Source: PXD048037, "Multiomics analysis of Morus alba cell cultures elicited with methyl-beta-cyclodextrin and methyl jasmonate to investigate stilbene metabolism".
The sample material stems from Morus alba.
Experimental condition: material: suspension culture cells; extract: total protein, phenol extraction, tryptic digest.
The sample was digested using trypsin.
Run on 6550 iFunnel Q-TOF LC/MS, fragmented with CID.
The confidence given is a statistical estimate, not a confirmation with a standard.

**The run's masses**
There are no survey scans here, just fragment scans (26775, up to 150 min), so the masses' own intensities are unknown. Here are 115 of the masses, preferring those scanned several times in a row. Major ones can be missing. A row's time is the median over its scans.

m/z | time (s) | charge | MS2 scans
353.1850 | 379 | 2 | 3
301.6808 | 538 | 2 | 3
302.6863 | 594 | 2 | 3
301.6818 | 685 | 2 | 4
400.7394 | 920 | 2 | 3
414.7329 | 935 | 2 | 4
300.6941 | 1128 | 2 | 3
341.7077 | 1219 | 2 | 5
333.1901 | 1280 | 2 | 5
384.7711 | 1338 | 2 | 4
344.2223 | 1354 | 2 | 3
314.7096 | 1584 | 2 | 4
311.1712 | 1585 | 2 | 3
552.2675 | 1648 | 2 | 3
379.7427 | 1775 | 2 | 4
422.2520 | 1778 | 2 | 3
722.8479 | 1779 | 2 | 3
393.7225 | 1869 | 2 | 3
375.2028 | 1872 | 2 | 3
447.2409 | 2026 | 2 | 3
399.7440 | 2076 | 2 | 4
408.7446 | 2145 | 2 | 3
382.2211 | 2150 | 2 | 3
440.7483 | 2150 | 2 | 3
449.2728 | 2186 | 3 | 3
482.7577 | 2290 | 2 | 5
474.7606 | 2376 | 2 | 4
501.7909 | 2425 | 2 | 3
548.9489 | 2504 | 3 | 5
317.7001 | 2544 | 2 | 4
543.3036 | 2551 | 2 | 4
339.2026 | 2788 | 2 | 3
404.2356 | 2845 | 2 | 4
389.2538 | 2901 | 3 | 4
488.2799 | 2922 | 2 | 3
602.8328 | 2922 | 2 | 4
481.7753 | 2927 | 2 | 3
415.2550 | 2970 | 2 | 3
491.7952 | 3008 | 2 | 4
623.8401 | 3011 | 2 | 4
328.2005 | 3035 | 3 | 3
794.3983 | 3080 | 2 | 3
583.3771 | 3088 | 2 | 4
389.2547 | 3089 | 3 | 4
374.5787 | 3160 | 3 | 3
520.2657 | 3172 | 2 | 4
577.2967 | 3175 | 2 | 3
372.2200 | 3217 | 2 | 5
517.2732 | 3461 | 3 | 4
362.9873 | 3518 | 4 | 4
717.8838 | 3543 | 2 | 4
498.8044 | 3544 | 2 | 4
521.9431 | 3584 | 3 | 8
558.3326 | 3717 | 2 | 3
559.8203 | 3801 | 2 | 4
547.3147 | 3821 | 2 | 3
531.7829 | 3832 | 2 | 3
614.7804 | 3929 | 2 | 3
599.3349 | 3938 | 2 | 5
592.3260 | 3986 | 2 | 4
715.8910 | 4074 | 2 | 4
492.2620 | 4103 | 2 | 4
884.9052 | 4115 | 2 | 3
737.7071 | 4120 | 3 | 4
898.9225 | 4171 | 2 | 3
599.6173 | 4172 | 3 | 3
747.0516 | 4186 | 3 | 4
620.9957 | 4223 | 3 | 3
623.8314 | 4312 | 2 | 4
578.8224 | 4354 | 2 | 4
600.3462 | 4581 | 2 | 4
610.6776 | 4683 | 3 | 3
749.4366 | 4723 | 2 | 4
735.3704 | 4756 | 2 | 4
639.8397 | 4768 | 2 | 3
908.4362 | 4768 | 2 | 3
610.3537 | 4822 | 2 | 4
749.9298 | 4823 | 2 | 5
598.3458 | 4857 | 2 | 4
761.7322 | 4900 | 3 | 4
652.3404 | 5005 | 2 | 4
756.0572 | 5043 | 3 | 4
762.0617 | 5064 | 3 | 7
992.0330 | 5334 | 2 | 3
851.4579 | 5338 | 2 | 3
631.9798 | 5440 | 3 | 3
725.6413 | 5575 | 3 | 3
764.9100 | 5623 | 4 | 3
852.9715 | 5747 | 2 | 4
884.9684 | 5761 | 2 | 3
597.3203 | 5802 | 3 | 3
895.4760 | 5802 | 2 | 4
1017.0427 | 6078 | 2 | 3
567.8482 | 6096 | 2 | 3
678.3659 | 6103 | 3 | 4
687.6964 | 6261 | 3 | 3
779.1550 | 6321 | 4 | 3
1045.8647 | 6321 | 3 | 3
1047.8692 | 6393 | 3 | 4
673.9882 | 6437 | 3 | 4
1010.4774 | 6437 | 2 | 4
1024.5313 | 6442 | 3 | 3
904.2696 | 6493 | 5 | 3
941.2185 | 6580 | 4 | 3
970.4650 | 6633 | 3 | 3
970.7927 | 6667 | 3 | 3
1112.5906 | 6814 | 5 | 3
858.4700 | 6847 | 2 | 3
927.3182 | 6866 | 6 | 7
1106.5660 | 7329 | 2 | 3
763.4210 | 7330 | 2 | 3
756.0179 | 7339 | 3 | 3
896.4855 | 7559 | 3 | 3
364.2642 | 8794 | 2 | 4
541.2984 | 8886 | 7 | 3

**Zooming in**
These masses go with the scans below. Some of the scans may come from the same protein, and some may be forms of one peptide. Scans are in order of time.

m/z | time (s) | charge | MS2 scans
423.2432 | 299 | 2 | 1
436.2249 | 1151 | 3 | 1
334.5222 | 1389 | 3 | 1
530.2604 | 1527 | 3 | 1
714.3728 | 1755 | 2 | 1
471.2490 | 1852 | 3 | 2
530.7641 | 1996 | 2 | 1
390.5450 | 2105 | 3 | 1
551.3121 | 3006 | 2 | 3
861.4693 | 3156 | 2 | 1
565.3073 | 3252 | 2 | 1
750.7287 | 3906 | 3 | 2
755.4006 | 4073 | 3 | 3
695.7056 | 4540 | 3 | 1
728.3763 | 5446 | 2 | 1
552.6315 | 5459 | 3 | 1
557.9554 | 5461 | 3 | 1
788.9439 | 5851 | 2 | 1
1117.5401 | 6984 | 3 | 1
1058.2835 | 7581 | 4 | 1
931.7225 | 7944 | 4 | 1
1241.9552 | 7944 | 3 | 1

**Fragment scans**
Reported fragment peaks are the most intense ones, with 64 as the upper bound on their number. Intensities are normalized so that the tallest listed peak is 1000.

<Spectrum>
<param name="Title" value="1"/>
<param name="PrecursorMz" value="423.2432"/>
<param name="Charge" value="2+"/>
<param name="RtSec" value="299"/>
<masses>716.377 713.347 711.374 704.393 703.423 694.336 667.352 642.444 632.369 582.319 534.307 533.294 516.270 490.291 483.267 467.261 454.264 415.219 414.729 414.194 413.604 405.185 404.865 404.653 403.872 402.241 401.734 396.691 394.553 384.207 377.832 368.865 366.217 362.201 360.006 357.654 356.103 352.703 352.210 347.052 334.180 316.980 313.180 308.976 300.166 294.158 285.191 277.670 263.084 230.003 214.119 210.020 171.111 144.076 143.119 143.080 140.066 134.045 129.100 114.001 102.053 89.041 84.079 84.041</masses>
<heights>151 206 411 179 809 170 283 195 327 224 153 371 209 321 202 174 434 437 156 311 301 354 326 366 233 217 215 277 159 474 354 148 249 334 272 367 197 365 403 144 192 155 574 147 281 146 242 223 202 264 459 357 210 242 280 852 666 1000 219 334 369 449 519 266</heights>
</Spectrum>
Hits: {"AAAVK(+43.01)ASGK": 0.70, "AAAVKASGK(+43.01)": 0.20}
The fragments leave the site open.
Interpreted peaks (first sequence): 143.08: b2; 703.42: y7; 214.12: b3; 352.21: y7 2+; 533.29: y5; 362.20: y4; 632.37: y6; 129.10: y1-H2O; 516.27: y5-NH3; 467.26: b5-NH3; 414.73: precursor-NH3 2+

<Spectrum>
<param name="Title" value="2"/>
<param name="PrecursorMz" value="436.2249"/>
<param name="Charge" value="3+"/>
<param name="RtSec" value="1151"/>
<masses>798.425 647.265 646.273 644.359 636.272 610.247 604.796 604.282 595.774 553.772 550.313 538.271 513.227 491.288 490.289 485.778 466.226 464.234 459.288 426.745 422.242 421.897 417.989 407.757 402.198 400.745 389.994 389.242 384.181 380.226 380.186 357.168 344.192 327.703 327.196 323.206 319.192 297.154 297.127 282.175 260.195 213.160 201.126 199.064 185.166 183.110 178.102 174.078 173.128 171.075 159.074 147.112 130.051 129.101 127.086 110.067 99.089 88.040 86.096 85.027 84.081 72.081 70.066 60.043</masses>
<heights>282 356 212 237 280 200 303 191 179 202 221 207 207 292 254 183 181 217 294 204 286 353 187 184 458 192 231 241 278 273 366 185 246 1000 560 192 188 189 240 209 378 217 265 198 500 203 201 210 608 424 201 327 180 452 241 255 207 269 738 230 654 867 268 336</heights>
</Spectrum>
Hits: {"VTNSEDK(+43.01)TELK": 0.90}
Interpreted peaks: 72.08: imm(V); 86.10: imm(L/I); 84.08: imm(K-NH3); 173.13: a2; 402.20: b4; 129.10: y1-H2O; 260.20: y2; 60.04: imm(S); 147.11: y1; 384.18: b4-H2O; 88.04: imm(D); 201.13: b2; 490.29: y4; 389.24: y3; 644.36: y5-NH3; 646.27: b6; 513.23: b5-H2O; 183.11: b2-H2O; 553.77: y9 2+; 604.28: y10 2+; 297.15: b3-H2O; 595.77: y10-NH3 2+

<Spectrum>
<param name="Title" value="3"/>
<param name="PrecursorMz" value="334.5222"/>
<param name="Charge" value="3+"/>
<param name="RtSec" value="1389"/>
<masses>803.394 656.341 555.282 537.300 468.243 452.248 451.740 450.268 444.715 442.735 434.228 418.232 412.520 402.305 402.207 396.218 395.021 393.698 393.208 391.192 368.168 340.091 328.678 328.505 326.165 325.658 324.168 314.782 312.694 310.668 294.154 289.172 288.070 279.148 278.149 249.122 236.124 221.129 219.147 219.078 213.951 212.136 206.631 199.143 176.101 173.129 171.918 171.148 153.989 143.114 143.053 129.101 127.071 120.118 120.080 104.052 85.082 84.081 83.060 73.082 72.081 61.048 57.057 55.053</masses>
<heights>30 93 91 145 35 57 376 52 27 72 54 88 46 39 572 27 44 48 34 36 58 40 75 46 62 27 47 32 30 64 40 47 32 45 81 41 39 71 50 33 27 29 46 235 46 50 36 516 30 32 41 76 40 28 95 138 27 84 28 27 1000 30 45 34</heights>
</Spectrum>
Hits: {"VVFTHGVDK": 0.90}
Interpreted peaks: 72.08: imm(V); 402.21: y7 2+; 171.15: a2; 451.74: y8 2+; 199.14: b2; 120.08: imm(F); 656.34: y6; 555.28: y5; 418.23: y4; 84.08: imm(K-NH3); 278.15: y5 2+; 129.10: y1-H2O; 442.74: y8-H2O 2+; 221.13: internal-FT-CO; 393.70: y7-NH3 2+; 249.12: internal-FT; 294.15: internal-HGV; 393.21: y7-H2O 2+; 803.39: y7

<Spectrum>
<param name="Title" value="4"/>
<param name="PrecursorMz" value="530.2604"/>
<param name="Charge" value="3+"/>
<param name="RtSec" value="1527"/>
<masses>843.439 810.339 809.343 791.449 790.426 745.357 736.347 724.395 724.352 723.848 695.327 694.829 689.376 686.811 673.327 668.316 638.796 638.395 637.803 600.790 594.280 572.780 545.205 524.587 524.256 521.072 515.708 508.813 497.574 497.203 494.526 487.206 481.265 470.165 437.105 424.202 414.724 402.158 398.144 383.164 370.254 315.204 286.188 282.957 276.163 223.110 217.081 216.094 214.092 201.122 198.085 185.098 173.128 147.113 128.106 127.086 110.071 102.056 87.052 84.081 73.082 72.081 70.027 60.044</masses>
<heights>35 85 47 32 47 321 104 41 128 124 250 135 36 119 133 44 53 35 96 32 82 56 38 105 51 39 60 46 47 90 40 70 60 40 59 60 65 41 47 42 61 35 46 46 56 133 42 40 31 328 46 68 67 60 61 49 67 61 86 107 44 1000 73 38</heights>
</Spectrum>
Hits: {"VTNSEHMTELK(+43.01)EK": 0.55, "VTNSEHMTELKEK(+43.01)": 0.35}
The fragments leave the site open.
Interpreted peaks (first sequence): 72.08: imm(V); 201.12: b2; 745.36: y12 2+; 694.83: y11 2+; 84.08: imm(K-NH3); 524.59: precursor-NH3 3+; 736.35: y12-H2O 2+; 637.80: y10 2+; 594.28: y9 2+; 173.13: a2; 110.07: imm(H); 102.06: imm(E); 147.11: y1; 524.26: precursor-H2O 3+; 398.14: internal-EHM; 790.43: y6; 217.08: internal-SE; 60.04: imm(S); 689.38: y5

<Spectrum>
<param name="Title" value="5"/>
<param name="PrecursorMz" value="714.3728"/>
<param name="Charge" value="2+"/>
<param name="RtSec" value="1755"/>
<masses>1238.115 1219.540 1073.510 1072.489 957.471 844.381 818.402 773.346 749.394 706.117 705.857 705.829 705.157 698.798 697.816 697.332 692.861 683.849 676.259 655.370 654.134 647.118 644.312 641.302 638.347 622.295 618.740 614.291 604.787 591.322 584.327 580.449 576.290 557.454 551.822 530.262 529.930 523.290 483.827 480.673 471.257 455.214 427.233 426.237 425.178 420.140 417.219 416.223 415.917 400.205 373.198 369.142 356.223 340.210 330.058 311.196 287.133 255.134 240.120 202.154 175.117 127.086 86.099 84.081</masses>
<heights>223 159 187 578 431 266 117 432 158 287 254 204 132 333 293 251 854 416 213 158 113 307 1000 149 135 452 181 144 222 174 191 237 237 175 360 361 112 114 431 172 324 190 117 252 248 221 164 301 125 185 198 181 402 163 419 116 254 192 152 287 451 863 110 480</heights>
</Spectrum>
Hits: {"IAK(+43.01)DLAENNPGSR": 0.90}
Interpreted peaks: 644.31: y6; 1072.49: y10; 622.30: y11 2+; 175.12: y1; 773.35: y7; 957.47: y9; 356.22: b3; 530.26: y5; 471.26: b4; 416.22: y4; 844.38: y8; 705.86: precursor-NH3 2+; 584.33: b5; 655.37: b6; 638.35: b6-NH3

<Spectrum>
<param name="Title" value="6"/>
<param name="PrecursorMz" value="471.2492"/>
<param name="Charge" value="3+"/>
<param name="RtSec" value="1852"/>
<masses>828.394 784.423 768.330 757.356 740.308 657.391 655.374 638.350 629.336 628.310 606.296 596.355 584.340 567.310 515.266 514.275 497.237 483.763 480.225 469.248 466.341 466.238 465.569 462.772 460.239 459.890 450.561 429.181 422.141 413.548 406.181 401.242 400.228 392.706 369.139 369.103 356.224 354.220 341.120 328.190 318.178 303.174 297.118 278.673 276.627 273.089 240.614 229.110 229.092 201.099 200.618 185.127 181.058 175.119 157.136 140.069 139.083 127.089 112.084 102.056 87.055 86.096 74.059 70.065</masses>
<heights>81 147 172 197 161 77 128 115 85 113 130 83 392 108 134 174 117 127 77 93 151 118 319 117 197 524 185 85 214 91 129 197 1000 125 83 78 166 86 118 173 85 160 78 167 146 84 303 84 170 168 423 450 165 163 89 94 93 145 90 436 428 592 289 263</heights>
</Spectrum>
Hits: {"IAK(+43.01)DLAENNPGAR": 0.70, "(+43.01)-IAKDLAENNPGAR": 0.10, "none of these": 0.20}
The fragments leave the site open.
Interpreted peaks (first sequence): 400.23: y4; 86.10: imm(L/I); 185.13: b2; 102.06: imm(E); 87.06: imm(N); 200.62: y4 2+; 584.34: b5; 465.57: precursor-NH3 3+; 70.07: imm(P); 757.36: y7; 514.28: y5; 328.19: b6 2+; 229.09: internal-NN; 201.10: internal-NN-CO; 356.22: b3; 175.12: y1; 303.17: y3; 784.42: b7; 406.18: y8-NH3 2+; 655.37: b6; 392.71: b7 2+; 497.24: y5-NH3; 638.35: b6-NH3; 628.31: y6; 567.31: b5-NH3; 157.14: a2; 828.39: y8

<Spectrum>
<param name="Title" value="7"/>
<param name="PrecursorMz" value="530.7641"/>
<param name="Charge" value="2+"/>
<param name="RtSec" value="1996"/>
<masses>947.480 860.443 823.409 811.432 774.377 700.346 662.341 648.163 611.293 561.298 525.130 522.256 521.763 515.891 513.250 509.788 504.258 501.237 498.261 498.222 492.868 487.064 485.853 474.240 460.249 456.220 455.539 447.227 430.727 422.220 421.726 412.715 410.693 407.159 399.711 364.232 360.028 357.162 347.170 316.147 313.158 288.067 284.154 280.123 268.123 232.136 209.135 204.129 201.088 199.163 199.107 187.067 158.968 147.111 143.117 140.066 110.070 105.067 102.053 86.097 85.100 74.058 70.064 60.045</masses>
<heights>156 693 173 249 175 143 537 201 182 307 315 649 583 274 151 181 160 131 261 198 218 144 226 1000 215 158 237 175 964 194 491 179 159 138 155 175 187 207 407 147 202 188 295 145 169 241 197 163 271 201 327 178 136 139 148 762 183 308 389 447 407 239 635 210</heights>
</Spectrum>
Hits: {"(+42.01)-ASPTTTLDGR": 0.90}
Interpreted peaks: 474.24: y9 2+; 430.73: y8 2+; 860.44: y8; 522.26: precursor-NH3 2+; 70.06: imm(P); 521.76: precursor-H2O 2+; 662.34: y6; 421.73: y8-H2O 2+; 86.10: imm(L/I); 347.17: y3; 199.11: internal-PT; 561.30: y5; 201.09: b2; 460.25: y4; 60.05: imm(S); 422.22: y8-NH3 2+; 947.48: y9

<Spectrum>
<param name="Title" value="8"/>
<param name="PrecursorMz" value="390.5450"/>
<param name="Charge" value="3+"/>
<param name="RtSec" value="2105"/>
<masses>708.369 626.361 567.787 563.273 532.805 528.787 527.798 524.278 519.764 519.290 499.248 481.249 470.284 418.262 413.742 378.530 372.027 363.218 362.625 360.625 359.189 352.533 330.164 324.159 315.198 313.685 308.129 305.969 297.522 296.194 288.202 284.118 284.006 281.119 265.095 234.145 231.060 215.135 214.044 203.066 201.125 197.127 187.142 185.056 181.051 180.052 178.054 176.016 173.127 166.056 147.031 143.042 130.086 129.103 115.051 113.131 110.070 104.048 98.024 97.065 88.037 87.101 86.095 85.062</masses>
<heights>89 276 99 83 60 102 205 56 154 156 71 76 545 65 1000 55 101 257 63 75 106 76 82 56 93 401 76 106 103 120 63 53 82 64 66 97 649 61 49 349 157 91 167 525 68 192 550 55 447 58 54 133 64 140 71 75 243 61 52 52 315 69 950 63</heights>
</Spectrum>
Hits: {"DDITVHAALSK": 0.99}
Interpreted peaks: 413.74: y8 2+; 86.10: imm(L/I); 231.06: b2; 470.28: y9 2+; 313.69: y6 2+; 203.07: a2; 626.36: y6; 363.22: y7 2+; 110.07: imm(H); 527.80: y10 2+; 201.13: y4-NH3 2+; 129.10: y1-H2O; 234.15: y2; 330.16: internal-DIT; 418.26: y4; 130.09: y1-NH3

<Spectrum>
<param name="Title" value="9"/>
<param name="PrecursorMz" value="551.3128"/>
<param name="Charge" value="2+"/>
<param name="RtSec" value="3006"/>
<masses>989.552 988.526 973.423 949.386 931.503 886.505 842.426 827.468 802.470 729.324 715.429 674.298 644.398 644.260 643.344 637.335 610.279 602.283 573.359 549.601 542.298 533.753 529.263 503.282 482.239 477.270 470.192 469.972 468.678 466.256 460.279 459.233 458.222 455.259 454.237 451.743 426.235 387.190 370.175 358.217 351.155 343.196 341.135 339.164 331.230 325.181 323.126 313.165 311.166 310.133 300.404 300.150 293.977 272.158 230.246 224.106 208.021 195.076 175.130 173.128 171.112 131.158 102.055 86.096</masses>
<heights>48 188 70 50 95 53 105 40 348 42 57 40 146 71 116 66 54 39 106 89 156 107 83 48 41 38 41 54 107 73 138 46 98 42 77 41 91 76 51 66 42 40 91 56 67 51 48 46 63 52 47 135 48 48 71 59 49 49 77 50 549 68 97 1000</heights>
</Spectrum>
Hits: {"LGESAAIEALK": 0.50, "LGESAAIEAIK": 0.50}
I/L variants: identical fragment masses.
Interpreted peaks (first sequence): 86.10: imm(L/I); 171.11: b2; 802.47: y8; 988.53: y10; 542.30: precursor-H2O 2+; 644.40: y6; 460.28: y4; 300.15: b3; 573.36: y5; 842.43: b9; 458.22: b5; 102.06: imm(E); 931.50: y9; 529.26: b6; 387.19: b4; 466.26: y9 2+; 331.23: y3; 358.22: y7 2+; 715.43: y7; 272.16: a3; 343.20: internal-SAAI

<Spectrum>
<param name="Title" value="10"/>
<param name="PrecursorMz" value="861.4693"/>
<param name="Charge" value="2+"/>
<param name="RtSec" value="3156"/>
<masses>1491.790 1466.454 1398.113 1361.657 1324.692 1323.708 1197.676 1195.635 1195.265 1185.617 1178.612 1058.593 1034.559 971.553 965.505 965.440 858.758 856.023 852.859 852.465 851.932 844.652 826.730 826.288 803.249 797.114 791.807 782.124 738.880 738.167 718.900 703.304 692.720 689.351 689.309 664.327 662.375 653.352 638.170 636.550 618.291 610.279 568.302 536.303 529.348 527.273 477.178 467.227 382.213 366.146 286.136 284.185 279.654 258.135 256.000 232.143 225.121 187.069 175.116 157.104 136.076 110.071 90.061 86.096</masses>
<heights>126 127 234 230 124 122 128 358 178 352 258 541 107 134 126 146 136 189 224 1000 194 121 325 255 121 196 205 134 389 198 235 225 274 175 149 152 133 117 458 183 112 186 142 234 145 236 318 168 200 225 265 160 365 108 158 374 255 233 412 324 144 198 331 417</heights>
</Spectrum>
Hits: unassigned

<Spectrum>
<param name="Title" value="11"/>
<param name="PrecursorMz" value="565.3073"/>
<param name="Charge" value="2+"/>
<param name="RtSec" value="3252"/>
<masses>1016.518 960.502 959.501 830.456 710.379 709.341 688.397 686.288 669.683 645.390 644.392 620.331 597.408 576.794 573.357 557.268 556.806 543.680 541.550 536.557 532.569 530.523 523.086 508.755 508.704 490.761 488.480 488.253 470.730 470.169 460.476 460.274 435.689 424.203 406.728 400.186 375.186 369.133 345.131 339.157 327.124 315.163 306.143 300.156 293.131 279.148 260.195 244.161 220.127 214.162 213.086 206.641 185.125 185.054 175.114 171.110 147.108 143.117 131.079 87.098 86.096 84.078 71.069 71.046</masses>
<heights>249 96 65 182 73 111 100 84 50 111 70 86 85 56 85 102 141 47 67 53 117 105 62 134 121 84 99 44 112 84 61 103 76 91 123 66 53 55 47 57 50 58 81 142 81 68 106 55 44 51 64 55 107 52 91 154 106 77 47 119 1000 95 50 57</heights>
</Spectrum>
Hits: {"LGES(+27.99)AAIEALK": 0.45, "LGES(+27.99)AAIEAIK": 0.45}
I/L variants: identical fragment masses.
Interpreted peaks (first sequence): 86.10: imm(L/I); 1016.52: y10; 830.46: y8; 171.11: b2; 300.16: b3; 406.73: y8-H2O 2+; 87.10: imm(L/I) 13C; 260.20: y2; 460.27: y4; 573.36: y5; 143.12: a2; 644.39: y6; 959.50: y9

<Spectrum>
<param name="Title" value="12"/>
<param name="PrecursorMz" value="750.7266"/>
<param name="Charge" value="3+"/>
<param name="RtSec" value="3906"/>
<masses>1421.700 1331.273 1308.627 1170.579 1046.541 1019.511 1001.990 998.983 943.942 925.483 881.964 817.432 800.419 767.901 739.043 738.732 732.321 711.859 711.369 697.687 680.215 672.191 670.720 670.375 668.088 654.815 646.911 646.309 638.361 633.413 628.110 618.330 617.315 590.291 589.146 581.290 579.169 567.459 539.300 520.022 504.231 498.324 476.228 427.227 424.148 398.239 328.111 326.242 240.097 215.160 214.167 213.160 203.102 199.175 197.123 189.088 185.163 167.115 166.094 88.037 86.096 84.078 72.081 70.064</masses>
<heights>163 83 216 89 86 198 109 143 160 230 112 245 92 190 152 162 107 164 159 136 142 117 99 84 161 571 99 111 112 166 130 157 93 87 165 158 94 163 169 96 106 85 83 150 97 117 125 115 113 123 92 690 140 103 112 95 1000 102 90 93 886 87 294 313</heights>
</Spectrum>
Hits: {"LVSTSEVILPNS(+27.99)ENTVGGHLR": 0.25, "LVSTSEVILPNSENT(+27.99)VGGHLR": 0.10, "none of these": 0.65}
The fragments leave the site open.
Interpreted peaks (first sequence): 185.16: a2; 86.10: imm(L/I); 213.16: b2; 654.82: y12 2+; 70.06: imm(P); 72.08: imm(V); 817.43: y15 2+; 925.48: y17 2+; 1308.63: y12; 1019.51: y19 2+; 767.90: y14 2+; 539.30: y5; 1421.70: y13; 711.37: y13 2+; 326.24: internal-VIL; 881.96: y16 2+; 638.36: y6; 646.31: y12-NH3 2+; 189.09: internal-ST; 617.32: b6

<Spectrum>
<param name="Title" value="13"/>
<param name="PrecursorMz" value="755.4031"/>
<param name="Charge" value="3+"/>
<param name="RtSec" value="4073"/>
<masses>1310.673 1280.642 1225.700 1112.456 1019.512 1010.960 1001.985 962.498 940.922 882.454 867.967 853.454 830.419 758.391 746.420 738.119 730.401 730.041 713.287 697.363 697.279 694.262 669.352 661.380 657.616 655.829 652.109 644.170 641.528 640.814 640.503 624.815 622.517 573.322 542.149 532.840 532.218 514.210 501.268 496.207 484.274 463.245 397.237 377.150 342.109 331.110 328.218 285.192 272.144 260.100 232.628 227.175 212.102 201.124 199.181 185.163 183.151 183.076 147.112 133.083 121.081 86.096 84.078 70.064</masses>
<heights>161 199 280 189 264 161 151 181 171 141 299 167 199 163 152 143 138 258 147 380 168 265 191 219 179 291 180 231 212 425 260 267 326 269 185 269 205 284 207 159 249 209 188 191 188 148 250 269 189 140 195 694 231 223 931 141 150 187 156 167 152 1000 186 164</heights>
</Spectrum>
Hits: {"LISTS(+27.99)EVILPNSENTVGGHLR": 0.20, "LIS(+27.99)TSEVILPNSENTVGGHLR": 0.10, "LIST(+27.99)SEVILPNSENTVGGHLR": 0.05, "none of these": 0.65}
The fragments leave the site open.
Interpreted peaks (first sequence): 86.10: imm(L/I); 199.18: a2; 227.18: b2; 640.81: y12 2+; 697.36: y13 2+; 867.97: y16 2+; 1019.51: y19 2+; 1280.64: y12; 397.24: b4-H2O; 853.45: y8; 70.06: imm(P); 758.39: b7; 730.40: a7

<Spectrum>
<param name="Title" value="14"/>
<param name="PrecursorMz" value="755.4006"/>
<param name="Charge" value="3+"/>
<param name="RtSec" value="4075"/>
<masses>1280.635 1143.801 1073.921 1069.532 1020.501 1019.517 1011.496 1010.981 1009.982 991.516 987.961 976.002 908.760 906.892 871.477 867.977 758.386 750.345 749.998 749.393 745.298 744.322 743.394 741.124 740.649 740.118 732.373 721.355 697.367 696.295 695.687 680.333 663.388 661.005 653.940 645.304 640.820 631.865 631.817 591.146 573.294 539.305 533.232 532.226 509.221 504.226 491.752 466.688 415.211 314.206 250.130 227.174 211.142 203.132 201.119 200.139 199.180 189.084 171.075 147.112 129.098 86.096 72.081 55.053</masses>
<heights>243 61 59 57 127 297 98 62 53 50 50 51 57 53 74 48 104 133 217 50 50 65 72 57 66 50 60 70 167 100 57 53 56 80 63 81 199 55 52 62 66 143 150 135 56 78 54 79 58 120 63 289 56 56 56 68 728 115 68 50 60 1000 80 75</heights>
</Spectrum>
Hits: {"LISTS(+27.99)EVILPNSENTVGGHLR": 0.25, "LIST(+27.99)SEVILPNSENTVGGHLR": 0.10, "none of these": 0.65}
The fragments leave the site open.
Interpreted peaks (first sequence): 86.10: imm(L/I); 199.18: a2; 1019.52: y19 2+; 227.17: b2; 1280.64: y12; 640.82: y12 2+; 697.37: y13 2+; 539.31: y5; 314.21: b3; 758.39: b7; 72.08: imm(V); 871.48: b8; 1010.98: y19-NH3 2+; 1069.53: y10; 211.14: internal-LP; 491.75: y9 2+; 631.82: y12-H2O 2+; 976.00: y18 2+; 749.39: precursor-H2O 3+; 867.98: y16 2+

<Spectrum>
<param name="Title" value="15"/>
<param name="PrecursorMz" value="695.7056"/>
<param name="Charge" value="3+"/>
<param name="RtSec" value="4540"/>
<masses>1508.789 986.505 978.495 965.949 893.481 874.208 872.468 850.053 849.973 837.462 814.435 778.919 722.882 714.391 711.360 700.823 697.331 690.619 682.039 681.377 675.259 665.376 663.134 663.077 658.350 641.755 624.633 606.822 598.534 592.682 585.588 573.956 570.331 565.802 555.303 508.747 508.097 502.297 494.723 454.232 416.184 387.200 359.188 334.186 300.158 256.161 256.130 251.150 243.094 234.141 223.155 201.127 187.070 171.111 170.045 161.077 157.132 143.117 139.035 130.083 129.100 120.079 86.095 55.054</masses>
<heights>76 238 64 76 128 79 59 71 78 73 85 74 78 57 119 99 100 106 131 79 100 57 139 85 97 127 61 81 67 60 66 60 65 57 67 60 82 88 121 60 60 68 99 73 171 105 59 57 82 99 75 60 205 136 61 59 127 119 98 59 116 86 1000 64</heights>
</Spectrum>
Hits: {"LGESAAIEALKEWGQPK(+43.01)SK": 0.40, "LGESAAIEAIKEWGQPK(+43.01)SK": 0.40, "none of these": 0.20}
I/L variants: identical fragment masses.
Interpreted peaks (first sequence): 86.10: imm(L/I); 986.51: y18 2+; 300.16: b3; 171.11: b2; 893.48: y16 2+; 143.12: a2; 129.10: y1-H2O; 234.14: y2; 502.30: y4; 814.44: y14 2+; 606.82: b12 2+; 849.97: y15 2+; 778.92: y13 2+; 130.08: y1-NH3; 565.80: y9 2+

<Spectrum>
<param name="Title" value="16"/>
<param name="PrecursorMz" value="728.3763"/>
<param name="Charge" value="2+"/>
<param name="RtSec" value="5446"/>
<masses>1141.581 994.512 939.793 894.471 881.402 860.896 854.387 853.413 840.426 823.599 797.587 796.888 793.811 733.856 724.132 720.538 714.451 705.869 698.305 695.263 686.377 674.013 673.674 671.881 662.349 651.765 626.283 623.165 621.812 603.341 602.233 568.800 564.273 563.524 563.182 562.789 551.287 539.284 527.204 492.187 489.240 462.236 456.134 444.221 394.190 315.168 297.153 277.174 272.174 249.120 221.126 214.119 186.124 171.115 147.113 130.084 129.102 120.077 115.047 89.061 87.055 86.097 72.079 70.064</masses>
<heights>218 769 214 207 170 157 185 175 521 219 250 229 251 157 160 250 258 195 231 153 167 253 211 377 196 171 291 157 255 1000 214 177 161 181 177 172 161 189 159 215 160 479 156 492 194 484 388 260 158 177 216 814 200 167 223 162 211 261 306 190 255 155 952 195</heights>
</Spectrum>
Hits: {"(+43.01)-AVTFYDLGSAAGLK": 0.40, "none of these": 0.60}
Interpreted peaks: 603.34: y7; 72.08: imm(V); 214.12: b2; 994.51: y10; 444.22: b4-H2O; 315.17: b3; 462.24: b4; 297.15: b3-H2O; 87.06: a1; 621.81: y12 2+; 147.11: y1; 1141.58: y11; 129.10: y1-H2O; 186.12: a2; 662.35: y13-H2O 2+; 853.41: b7; 562.79: y11-NH3 2+; 130.08: y1-NH3; 86.10: imm(L/I)

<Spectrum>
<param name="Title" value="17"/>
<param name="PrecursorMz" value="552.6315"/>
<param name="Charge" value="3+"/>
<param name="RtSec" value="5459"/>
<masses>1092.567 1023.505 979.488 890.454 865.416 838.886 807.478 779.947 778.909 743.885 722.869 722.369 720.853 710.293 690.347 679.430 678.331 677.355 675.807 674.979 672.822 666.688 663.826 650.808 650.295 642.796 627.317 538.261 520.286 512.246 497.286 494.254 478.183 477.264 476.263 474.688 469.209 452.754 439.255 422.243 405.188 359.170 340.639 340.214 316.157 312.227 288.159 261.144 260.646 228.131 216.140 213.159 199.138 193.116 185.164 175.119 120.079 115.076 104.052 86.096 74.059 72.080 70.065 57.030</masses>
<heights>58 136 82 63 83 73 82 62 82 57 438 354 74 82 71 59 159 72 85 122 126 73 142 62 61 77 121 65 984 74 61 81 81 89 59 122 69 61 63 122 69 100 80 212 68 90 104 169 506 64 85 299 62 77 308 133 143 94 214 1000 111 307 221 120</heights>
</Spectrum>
Hits: {"VLVVC(+57.02)SELTIPTFR plus a sodium ion in place of a proton (+21.982 Da), site not determined": 0.40, "none of these": 0.60}
Interpreted peaks: 86.10: imm(L/I); 520.29: y4; 260.65: y4 2+; 722.87: y12 2+ 13C; 722.37: y12 2+; 185.16: a2; 72.08: imm(V); 213.16: b2; 70.07: imm(P); 120.08: imm(F); 663.83: y11-H2O 2+; 1023.51: b9; 175.12: y1; 672.82: y11 2+; 74.06: imm(T); 312.23: b3; 778.91: y13 2+

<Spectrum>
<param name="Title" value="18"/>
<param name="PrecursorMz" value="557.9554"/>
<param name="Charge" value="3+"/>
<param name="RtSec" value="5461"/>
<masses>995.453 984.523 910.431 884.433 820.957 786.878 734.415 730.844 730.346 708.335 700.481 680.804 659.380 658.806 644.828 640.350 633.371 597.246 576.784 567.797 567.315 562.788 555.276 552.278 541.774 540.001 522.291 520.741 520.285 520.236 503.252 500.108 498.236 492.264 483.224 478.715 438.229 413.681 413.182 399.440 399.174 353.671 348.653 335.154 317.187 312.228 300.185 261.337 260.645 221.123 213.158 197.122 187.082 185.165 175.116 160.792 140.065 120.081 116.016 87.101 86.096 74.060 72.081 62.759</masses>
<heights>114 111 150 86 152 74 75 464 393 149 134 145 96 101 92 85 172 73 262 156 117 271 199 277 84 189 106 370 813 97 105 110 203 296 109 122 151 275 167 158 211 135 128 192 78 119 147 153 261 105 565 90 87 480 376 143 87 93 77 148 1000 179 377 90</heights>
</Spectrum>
Hits: {"VLVVC(+57.02)SELTIPTFR plus a calcium ion in place of two protons (+37.947 Da), site not determined": 0.90}
Interpreted peaks: 86.10: imm(L/I); 520.29: y4; 213.16: b2; 185.17: a2; 730.84: y12 2+ 13C; 730.35: y12 2+; 72.08: imm(V); 175.12: y1; 552.28: precursor-NH3 3+; 260.65: y4 2+; 74.06: imm(T); 633.37: y5; 680.80: y11 2+; 312.23: b3; 503.25: y4-NH3; 120.08: imm(F); 640.35: b6-H2O; 317.19: y5 2+; 734.42: y6; 786.88: y13 2+

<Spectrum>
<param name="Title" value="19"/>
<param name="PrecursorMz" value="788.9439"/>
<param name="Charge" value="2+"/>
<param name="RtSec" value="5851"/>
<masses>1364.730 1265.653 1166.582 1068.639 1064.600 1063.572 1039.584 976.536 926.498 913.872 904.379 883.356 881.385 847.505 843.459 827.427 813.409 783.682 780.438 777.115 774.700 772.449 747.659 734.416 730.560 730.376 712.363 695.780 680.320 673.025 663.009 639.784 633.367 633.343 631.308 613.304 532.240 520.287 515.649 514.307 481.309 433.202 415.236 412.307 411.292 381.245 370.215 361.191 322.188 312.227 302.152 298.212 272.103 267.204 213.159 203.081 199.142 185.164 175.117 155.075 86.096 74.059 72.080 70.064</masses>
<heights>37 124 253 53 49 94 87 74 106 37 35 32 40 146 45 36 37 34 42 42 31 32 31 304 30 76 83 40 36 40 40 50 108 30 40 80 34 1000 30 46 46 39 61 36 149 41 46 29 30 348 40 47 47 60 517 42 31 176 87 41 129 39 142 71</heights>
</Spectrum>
Against scan 18, the neutral mass is about 94.97 Da lighter. Recurring here: that scan's b2, b3, y1, y4, y5 and y6.
Hits: {"VLVVCSELTIPTFR": 0.99}
Interpreted peaks: 520.29: y4; 213.16: b2; 312.23: b3; 734.42: y6; 1166.58: y10; 185.16: a2; 411.29: b4; 847.51: y7; 72.08: imm(V); 86.10: imm(L/I); 1265.65: y11; 633.37: y5; 926.50: b9-H2O; 1063.57: y9; 175.12: y1; 1039.58: b10-H2O; 712.36: b7-H2O; 730.38: b7; 976.54: y8; 70.06: imm(P); 415.24: internal-LVVC; 514.31: b5; 843.46: b8; 780.44: precursor-NH3 2+; 302.15: internal-VVC; 74.06: imm(T); 1364.73: y12; 199.14: internal-VV; 322.19: y2

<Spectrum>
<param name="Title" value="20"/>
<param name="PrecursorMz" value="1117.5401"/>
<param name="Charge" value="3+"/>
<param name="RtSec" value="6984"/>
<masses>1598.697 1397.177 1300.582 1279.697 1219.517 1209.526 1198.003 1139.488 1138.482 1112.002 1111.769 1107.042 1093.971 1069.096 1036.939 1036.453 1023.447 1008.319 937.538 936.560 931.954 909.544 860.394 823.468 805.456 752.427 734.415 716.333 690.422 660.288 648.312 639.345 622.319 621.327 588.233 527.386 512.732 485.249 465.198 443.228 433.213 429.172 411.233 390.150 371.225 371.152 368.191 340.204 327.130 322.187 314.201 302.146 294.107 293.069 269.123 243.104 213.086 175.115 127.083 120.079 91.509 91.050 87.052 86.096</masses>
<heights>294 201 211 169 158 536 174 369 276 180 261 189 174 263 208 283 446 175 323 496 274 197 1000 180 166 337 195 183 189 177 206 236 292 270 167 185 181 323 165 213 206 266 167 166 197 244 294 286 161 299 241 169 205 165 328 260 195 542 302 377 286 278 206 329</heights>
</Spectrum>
Hits: {"GGPGVASILAIGTANPDNFFNQADYPDYYFR": 0.90}
Interpreted peaks: 860.39: y6; 1209.53: y9; 936.56: b11; 1023.45: y7; 120.08: imm(F); 1139.49: y8 13C; 752.43: b9; 86.10: imm(L/I); 269.12: b4; 485.25: y3; 322.19: y2; 368.19: b5; 1598.70: y12; 1036.45: y16 2+; 1138.48: y8; 621.33: b8-H2O; 429.17: internal-NQAD; 639.35: b8; 648.31: y4; 213.09: internal-PD; 734.42: b9-H2O; 823.47: b10; 660.29: y10-H2O 2+; 1279.70: b15; 805.46: b10-H2O; 327.13: internal-YY

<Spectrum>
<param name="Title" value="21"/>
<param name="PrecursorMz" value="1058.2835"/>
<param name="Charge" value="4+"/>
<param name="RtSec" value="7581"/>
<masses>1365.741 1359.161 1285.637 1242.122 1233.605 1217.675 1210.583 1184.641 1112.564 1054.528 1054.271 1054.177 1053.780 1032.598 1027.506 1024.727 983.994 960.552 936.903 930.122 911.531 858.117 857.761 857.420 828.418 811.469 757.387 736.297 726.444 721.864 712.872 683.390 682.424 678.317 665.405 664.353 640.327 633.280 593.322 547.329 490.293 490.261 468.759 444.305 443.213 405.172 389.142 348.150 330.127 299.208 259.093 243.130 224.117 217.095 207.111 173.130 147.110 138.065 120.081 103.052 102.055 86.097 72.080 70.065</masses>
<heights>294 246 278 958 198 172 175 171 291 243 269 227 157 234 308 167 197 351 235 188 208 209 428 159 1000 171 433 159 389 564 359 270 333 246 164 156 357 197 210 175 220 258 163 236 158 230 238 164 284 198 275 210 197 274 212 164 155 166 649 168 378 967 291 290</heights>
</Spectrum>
Hits: {"LIGK(+43.01)NIQTC(+57.02)LEEAFSPYGISDWNSVFWAPHPGGAAIIK": 0.25, "(+43.01)-LIGKNIQTC(+57.02)LEEAFSPYGISDWNSVFWAPHPGGAAIIK": 0.10, "none of these": 0.65}
The fragments leave the site open.
Interpreted peaks (first sequence): 828.42: y23 3+; 86.10: imm(L/I); 1242.12: y23 2+; 120.08: imm(F); 721.86: b12 2+; 757.39: b13 2+; 857.76: y24 3+ 13C; 726.44: y8; 102.06: imm(E); 712.87: b12-H2O 2+; 960.55: y10; 682.42: b6; 72.08: imm(V); 70.07: imm(P); 330.13: internal-EEA; 1285.64: y24 2+; 259.09: internal-EE; 1359.16: y25 2+; 1054.53: b9-NH3; 389.14: internal-SDW; 405.17: internal-SPYG; 243.13: internal-LE; 911.53: b8; 1233.61: y23-NH3 2+; 633.28: internal-PYGISD; 930.12: y26 3+; 1217.68: y12; 1184.64: b10; 665.41: b6-NH3; 857.42: y24 3+; 443.21: internal-LEEA; 1053.78: precursor-H2O 4+; 147.11: y1

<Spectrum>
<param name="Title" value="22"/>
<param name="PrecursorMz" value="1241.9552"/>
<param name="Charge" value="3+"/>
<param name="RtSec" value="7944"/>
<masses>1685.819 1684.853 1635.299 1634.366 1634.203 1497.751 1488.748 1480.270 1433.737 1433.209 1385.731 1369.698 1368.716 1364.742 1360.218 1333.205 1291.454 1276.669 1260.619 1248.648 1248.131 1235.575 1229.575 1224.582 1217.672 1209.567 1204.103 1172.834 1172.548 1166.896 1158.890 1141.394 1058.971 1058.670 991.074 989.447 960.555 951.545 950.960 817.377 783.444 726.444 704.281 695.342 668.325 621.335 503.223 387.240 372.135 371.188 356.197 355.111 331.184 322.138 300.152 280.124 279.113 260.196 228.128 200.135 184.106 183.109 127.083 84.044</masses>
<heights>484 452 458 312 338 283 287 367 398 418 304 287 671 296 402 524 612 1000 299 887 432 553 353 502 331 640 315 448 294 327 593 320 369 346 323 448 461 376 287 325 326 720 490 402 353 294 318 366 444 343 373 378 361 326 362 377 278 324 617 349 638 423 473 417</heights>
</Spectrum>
Hits: {"NIQTC(+57.02)LEEALGPFGISDWNS(+27.99)VFWAPHPGGAAIIK": 0.20, "NIQTC(+57.02)LEEALGPFGIS(+27.99)DWNSVFWAPHPGGAAIIK": 0.20, "none of these": 0.60}
The fragments leave the site open.
Interpreted peaks (first sequence): 726.44: y8; 1368.72: y26 2+; 1333.21: y25 2+; 960.56: y10; 1684.85: y31 2+; 1248.13: y23 2+; 1433.21: y27 2+; 84.04: imm(E-H2O); 356.20: b3; 1229.58: b11; 371.19: internal-EALG; 1217.67: y12; 260.20: y2; 503.22: internal-IQTC(+57.02); 1364.74: y13; 1172.55: b10; 1488.75: y28-H2O 2+; 1497.75: y28 2+

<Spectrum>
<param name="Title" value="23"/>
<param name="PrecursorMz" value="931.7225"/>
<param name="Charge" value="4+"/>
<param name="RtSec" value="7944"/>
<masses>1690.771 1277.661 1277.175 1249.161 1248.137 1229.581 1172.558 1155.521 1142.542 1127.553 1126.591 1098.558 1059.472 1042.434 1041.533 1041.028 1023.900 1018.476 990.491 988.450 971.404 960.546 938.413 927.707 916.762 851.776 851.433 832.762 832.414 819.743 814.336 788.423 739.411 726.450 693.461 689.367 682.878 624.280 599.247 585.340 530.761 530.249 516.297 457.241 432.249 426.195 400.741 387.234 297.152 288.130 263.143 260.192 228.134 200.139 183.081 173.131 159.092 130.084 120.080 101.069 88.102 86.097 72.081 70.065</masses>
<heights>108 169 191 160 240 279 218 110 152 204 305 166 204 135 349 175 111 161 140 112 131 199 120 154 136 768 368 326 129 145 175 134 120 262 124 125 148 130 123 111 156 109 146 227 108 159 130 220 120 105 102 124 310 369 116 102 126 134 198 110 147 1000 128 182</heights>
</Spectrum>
Hits: {"NIQTC(+57.02)LEEALGPFGISDWNS(+27.99)VFWAPHPGGAAIIK": 0.20, "NIQTC(+57.02)LEEALGPFGIS(+27.99)DWNSVFWAPHPGGAAIIK": 0.20, "none of these": 0.60}
The fragments leave the site open.
Interpreted peaks (first sequence): 86.10: imm(L/I); 851.78: y24 3+ 13C; 200.14: a2; 851.43: y24 3+; 1041.53: y19 2+ 13C; 228.13: b2; 1229.58: b11; 726.45: y8; 1248.14: y23 2+; 457.24: b4; 1172.56: b10; 1059.47: b9; 960.55: y10; 120.08: imm(F); 70.07: imm(P); 1041.03: y19 2+; 682.88: y13 2+; 516.30: y11 2+; 1042.43: b9-NH3; 971.40: b8-NH3; 832.41: y23 3+; 72.08: imm(V); 159.09: imm(W); 260.19: y2; 988.45: b8; 1155.52: b10-NH3

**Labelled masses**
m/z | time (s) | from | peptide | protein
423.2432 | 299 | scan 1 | AAAVK(+43.01)ASGK (site uncertain) | Elongation factor 1-delta (W9RY62)
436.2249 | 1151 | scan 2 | VTNSEDK(+43.01)TELK | a variant or close relative of CHS3
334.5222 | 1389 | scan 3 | VVFTHGVDK | Patellin-3 (W9RNQ0)
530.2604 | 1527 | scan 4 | VTNSEHMTELK(+43.01)EK (site uncertain) | CHS3
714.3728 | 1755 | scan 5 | IAK(+43.01)DLAENNPGSR | a variant or close relative of CHS3
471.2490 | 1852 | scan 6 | IAK(+43.01)DLAENNPGAR (uncertain) | CHS3, if the peptide is right
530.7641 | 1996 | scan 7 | (+42.01)-ASPTTTLDGR | fructose-bisphosphate aldolase (W9RFS1)
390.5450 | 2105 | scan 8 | DDITVHAALSK | Elongation factor 1-delta (W9RY62)
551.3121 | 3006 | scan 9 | LGESAAIEALK (I or L uncertain) | CHS3
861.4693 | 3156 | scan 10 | unassigned | -
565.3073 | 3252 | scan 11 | LGES(+27.99)AAIEALK (I or L uncertain) | CHS3
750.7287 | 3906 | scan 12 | LVSTSEVILPNS(+27.99)ENTVGGHLR (only a guess) | a variant or close relative of CHS3, if the peptide is right
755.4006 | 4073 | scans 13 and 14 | LISTS(+27.99)EVILPNSENTVGGHLR (only a guess) | a variant or close relative of CHS3, if the peptide is right
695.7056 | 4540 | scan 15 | LGESAAIEALKEWGQPK(+43.01)SK (I or L uncertain) | CHS3
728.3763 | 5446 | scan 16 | (+43.01)-AVTFYDLGSAAGLK (only a guess) | Elongation factor 1-delta (W9RY62), if the peptide is right
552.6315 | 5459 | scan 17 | VLVVC(+57.02)SELTIPTFR + a sodium ion in place of a proton (+21.982 Da) (site open) (only a guess) | CHS3, if the peptide is right
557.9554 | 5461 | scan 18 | VLVVC(+57.02)SELTIPTFR and a calcium ion in place of two protons (+37.947 Da), position not fixed by the fragments | CHS3
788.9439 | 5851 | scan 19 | VLVVCSELTIPTFR | CHS3
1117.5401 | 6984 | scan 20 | GGPGVASILAIGTANPDNFFNQADYPDYYFR | a variant or close relative of CHS3
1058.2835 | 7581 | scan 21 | LIGK(+43.01)NIQTC(+57.02)LEEAFSPYGISDWNSVFWAPHPGGAAIIK (only a guess) | a variant or close relative of CHS3, if the peptide is right
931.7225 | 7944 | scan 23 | NIQTC(+57.02)LEEALGPFGISDWNS(+27.99)VFWAPHPGGAAIIK (only a guess) | a variant or close relative of CHS3, if the peptide is right
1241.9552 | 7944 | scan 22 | NIQTC(+57.02)LEEALGPFGISDWNS(+27.99)VFWAPHPGGAAIIK (only a guess) | a variant or close relative of CHS3, if the peptide is right

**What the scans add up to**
- Scans 1 and 8: 2 peptides of Elongation factor 1-delta (L484_005497, W9RY62, Morus notabilis). These scans cover residues 35-45 and 124-132 of its 241 residues. Scan 16 may belong here too.
- Scans 2, 4, 5, 9, 11, 15, 18, 19 and 20: 7 peptides of Chalcone synthase 3 (CHS3, A0A0M3STX2, Morus alba) or of its close relatives. Scans 6, 12, 13, 14, 17, 21, 22 and 23 may belong here too.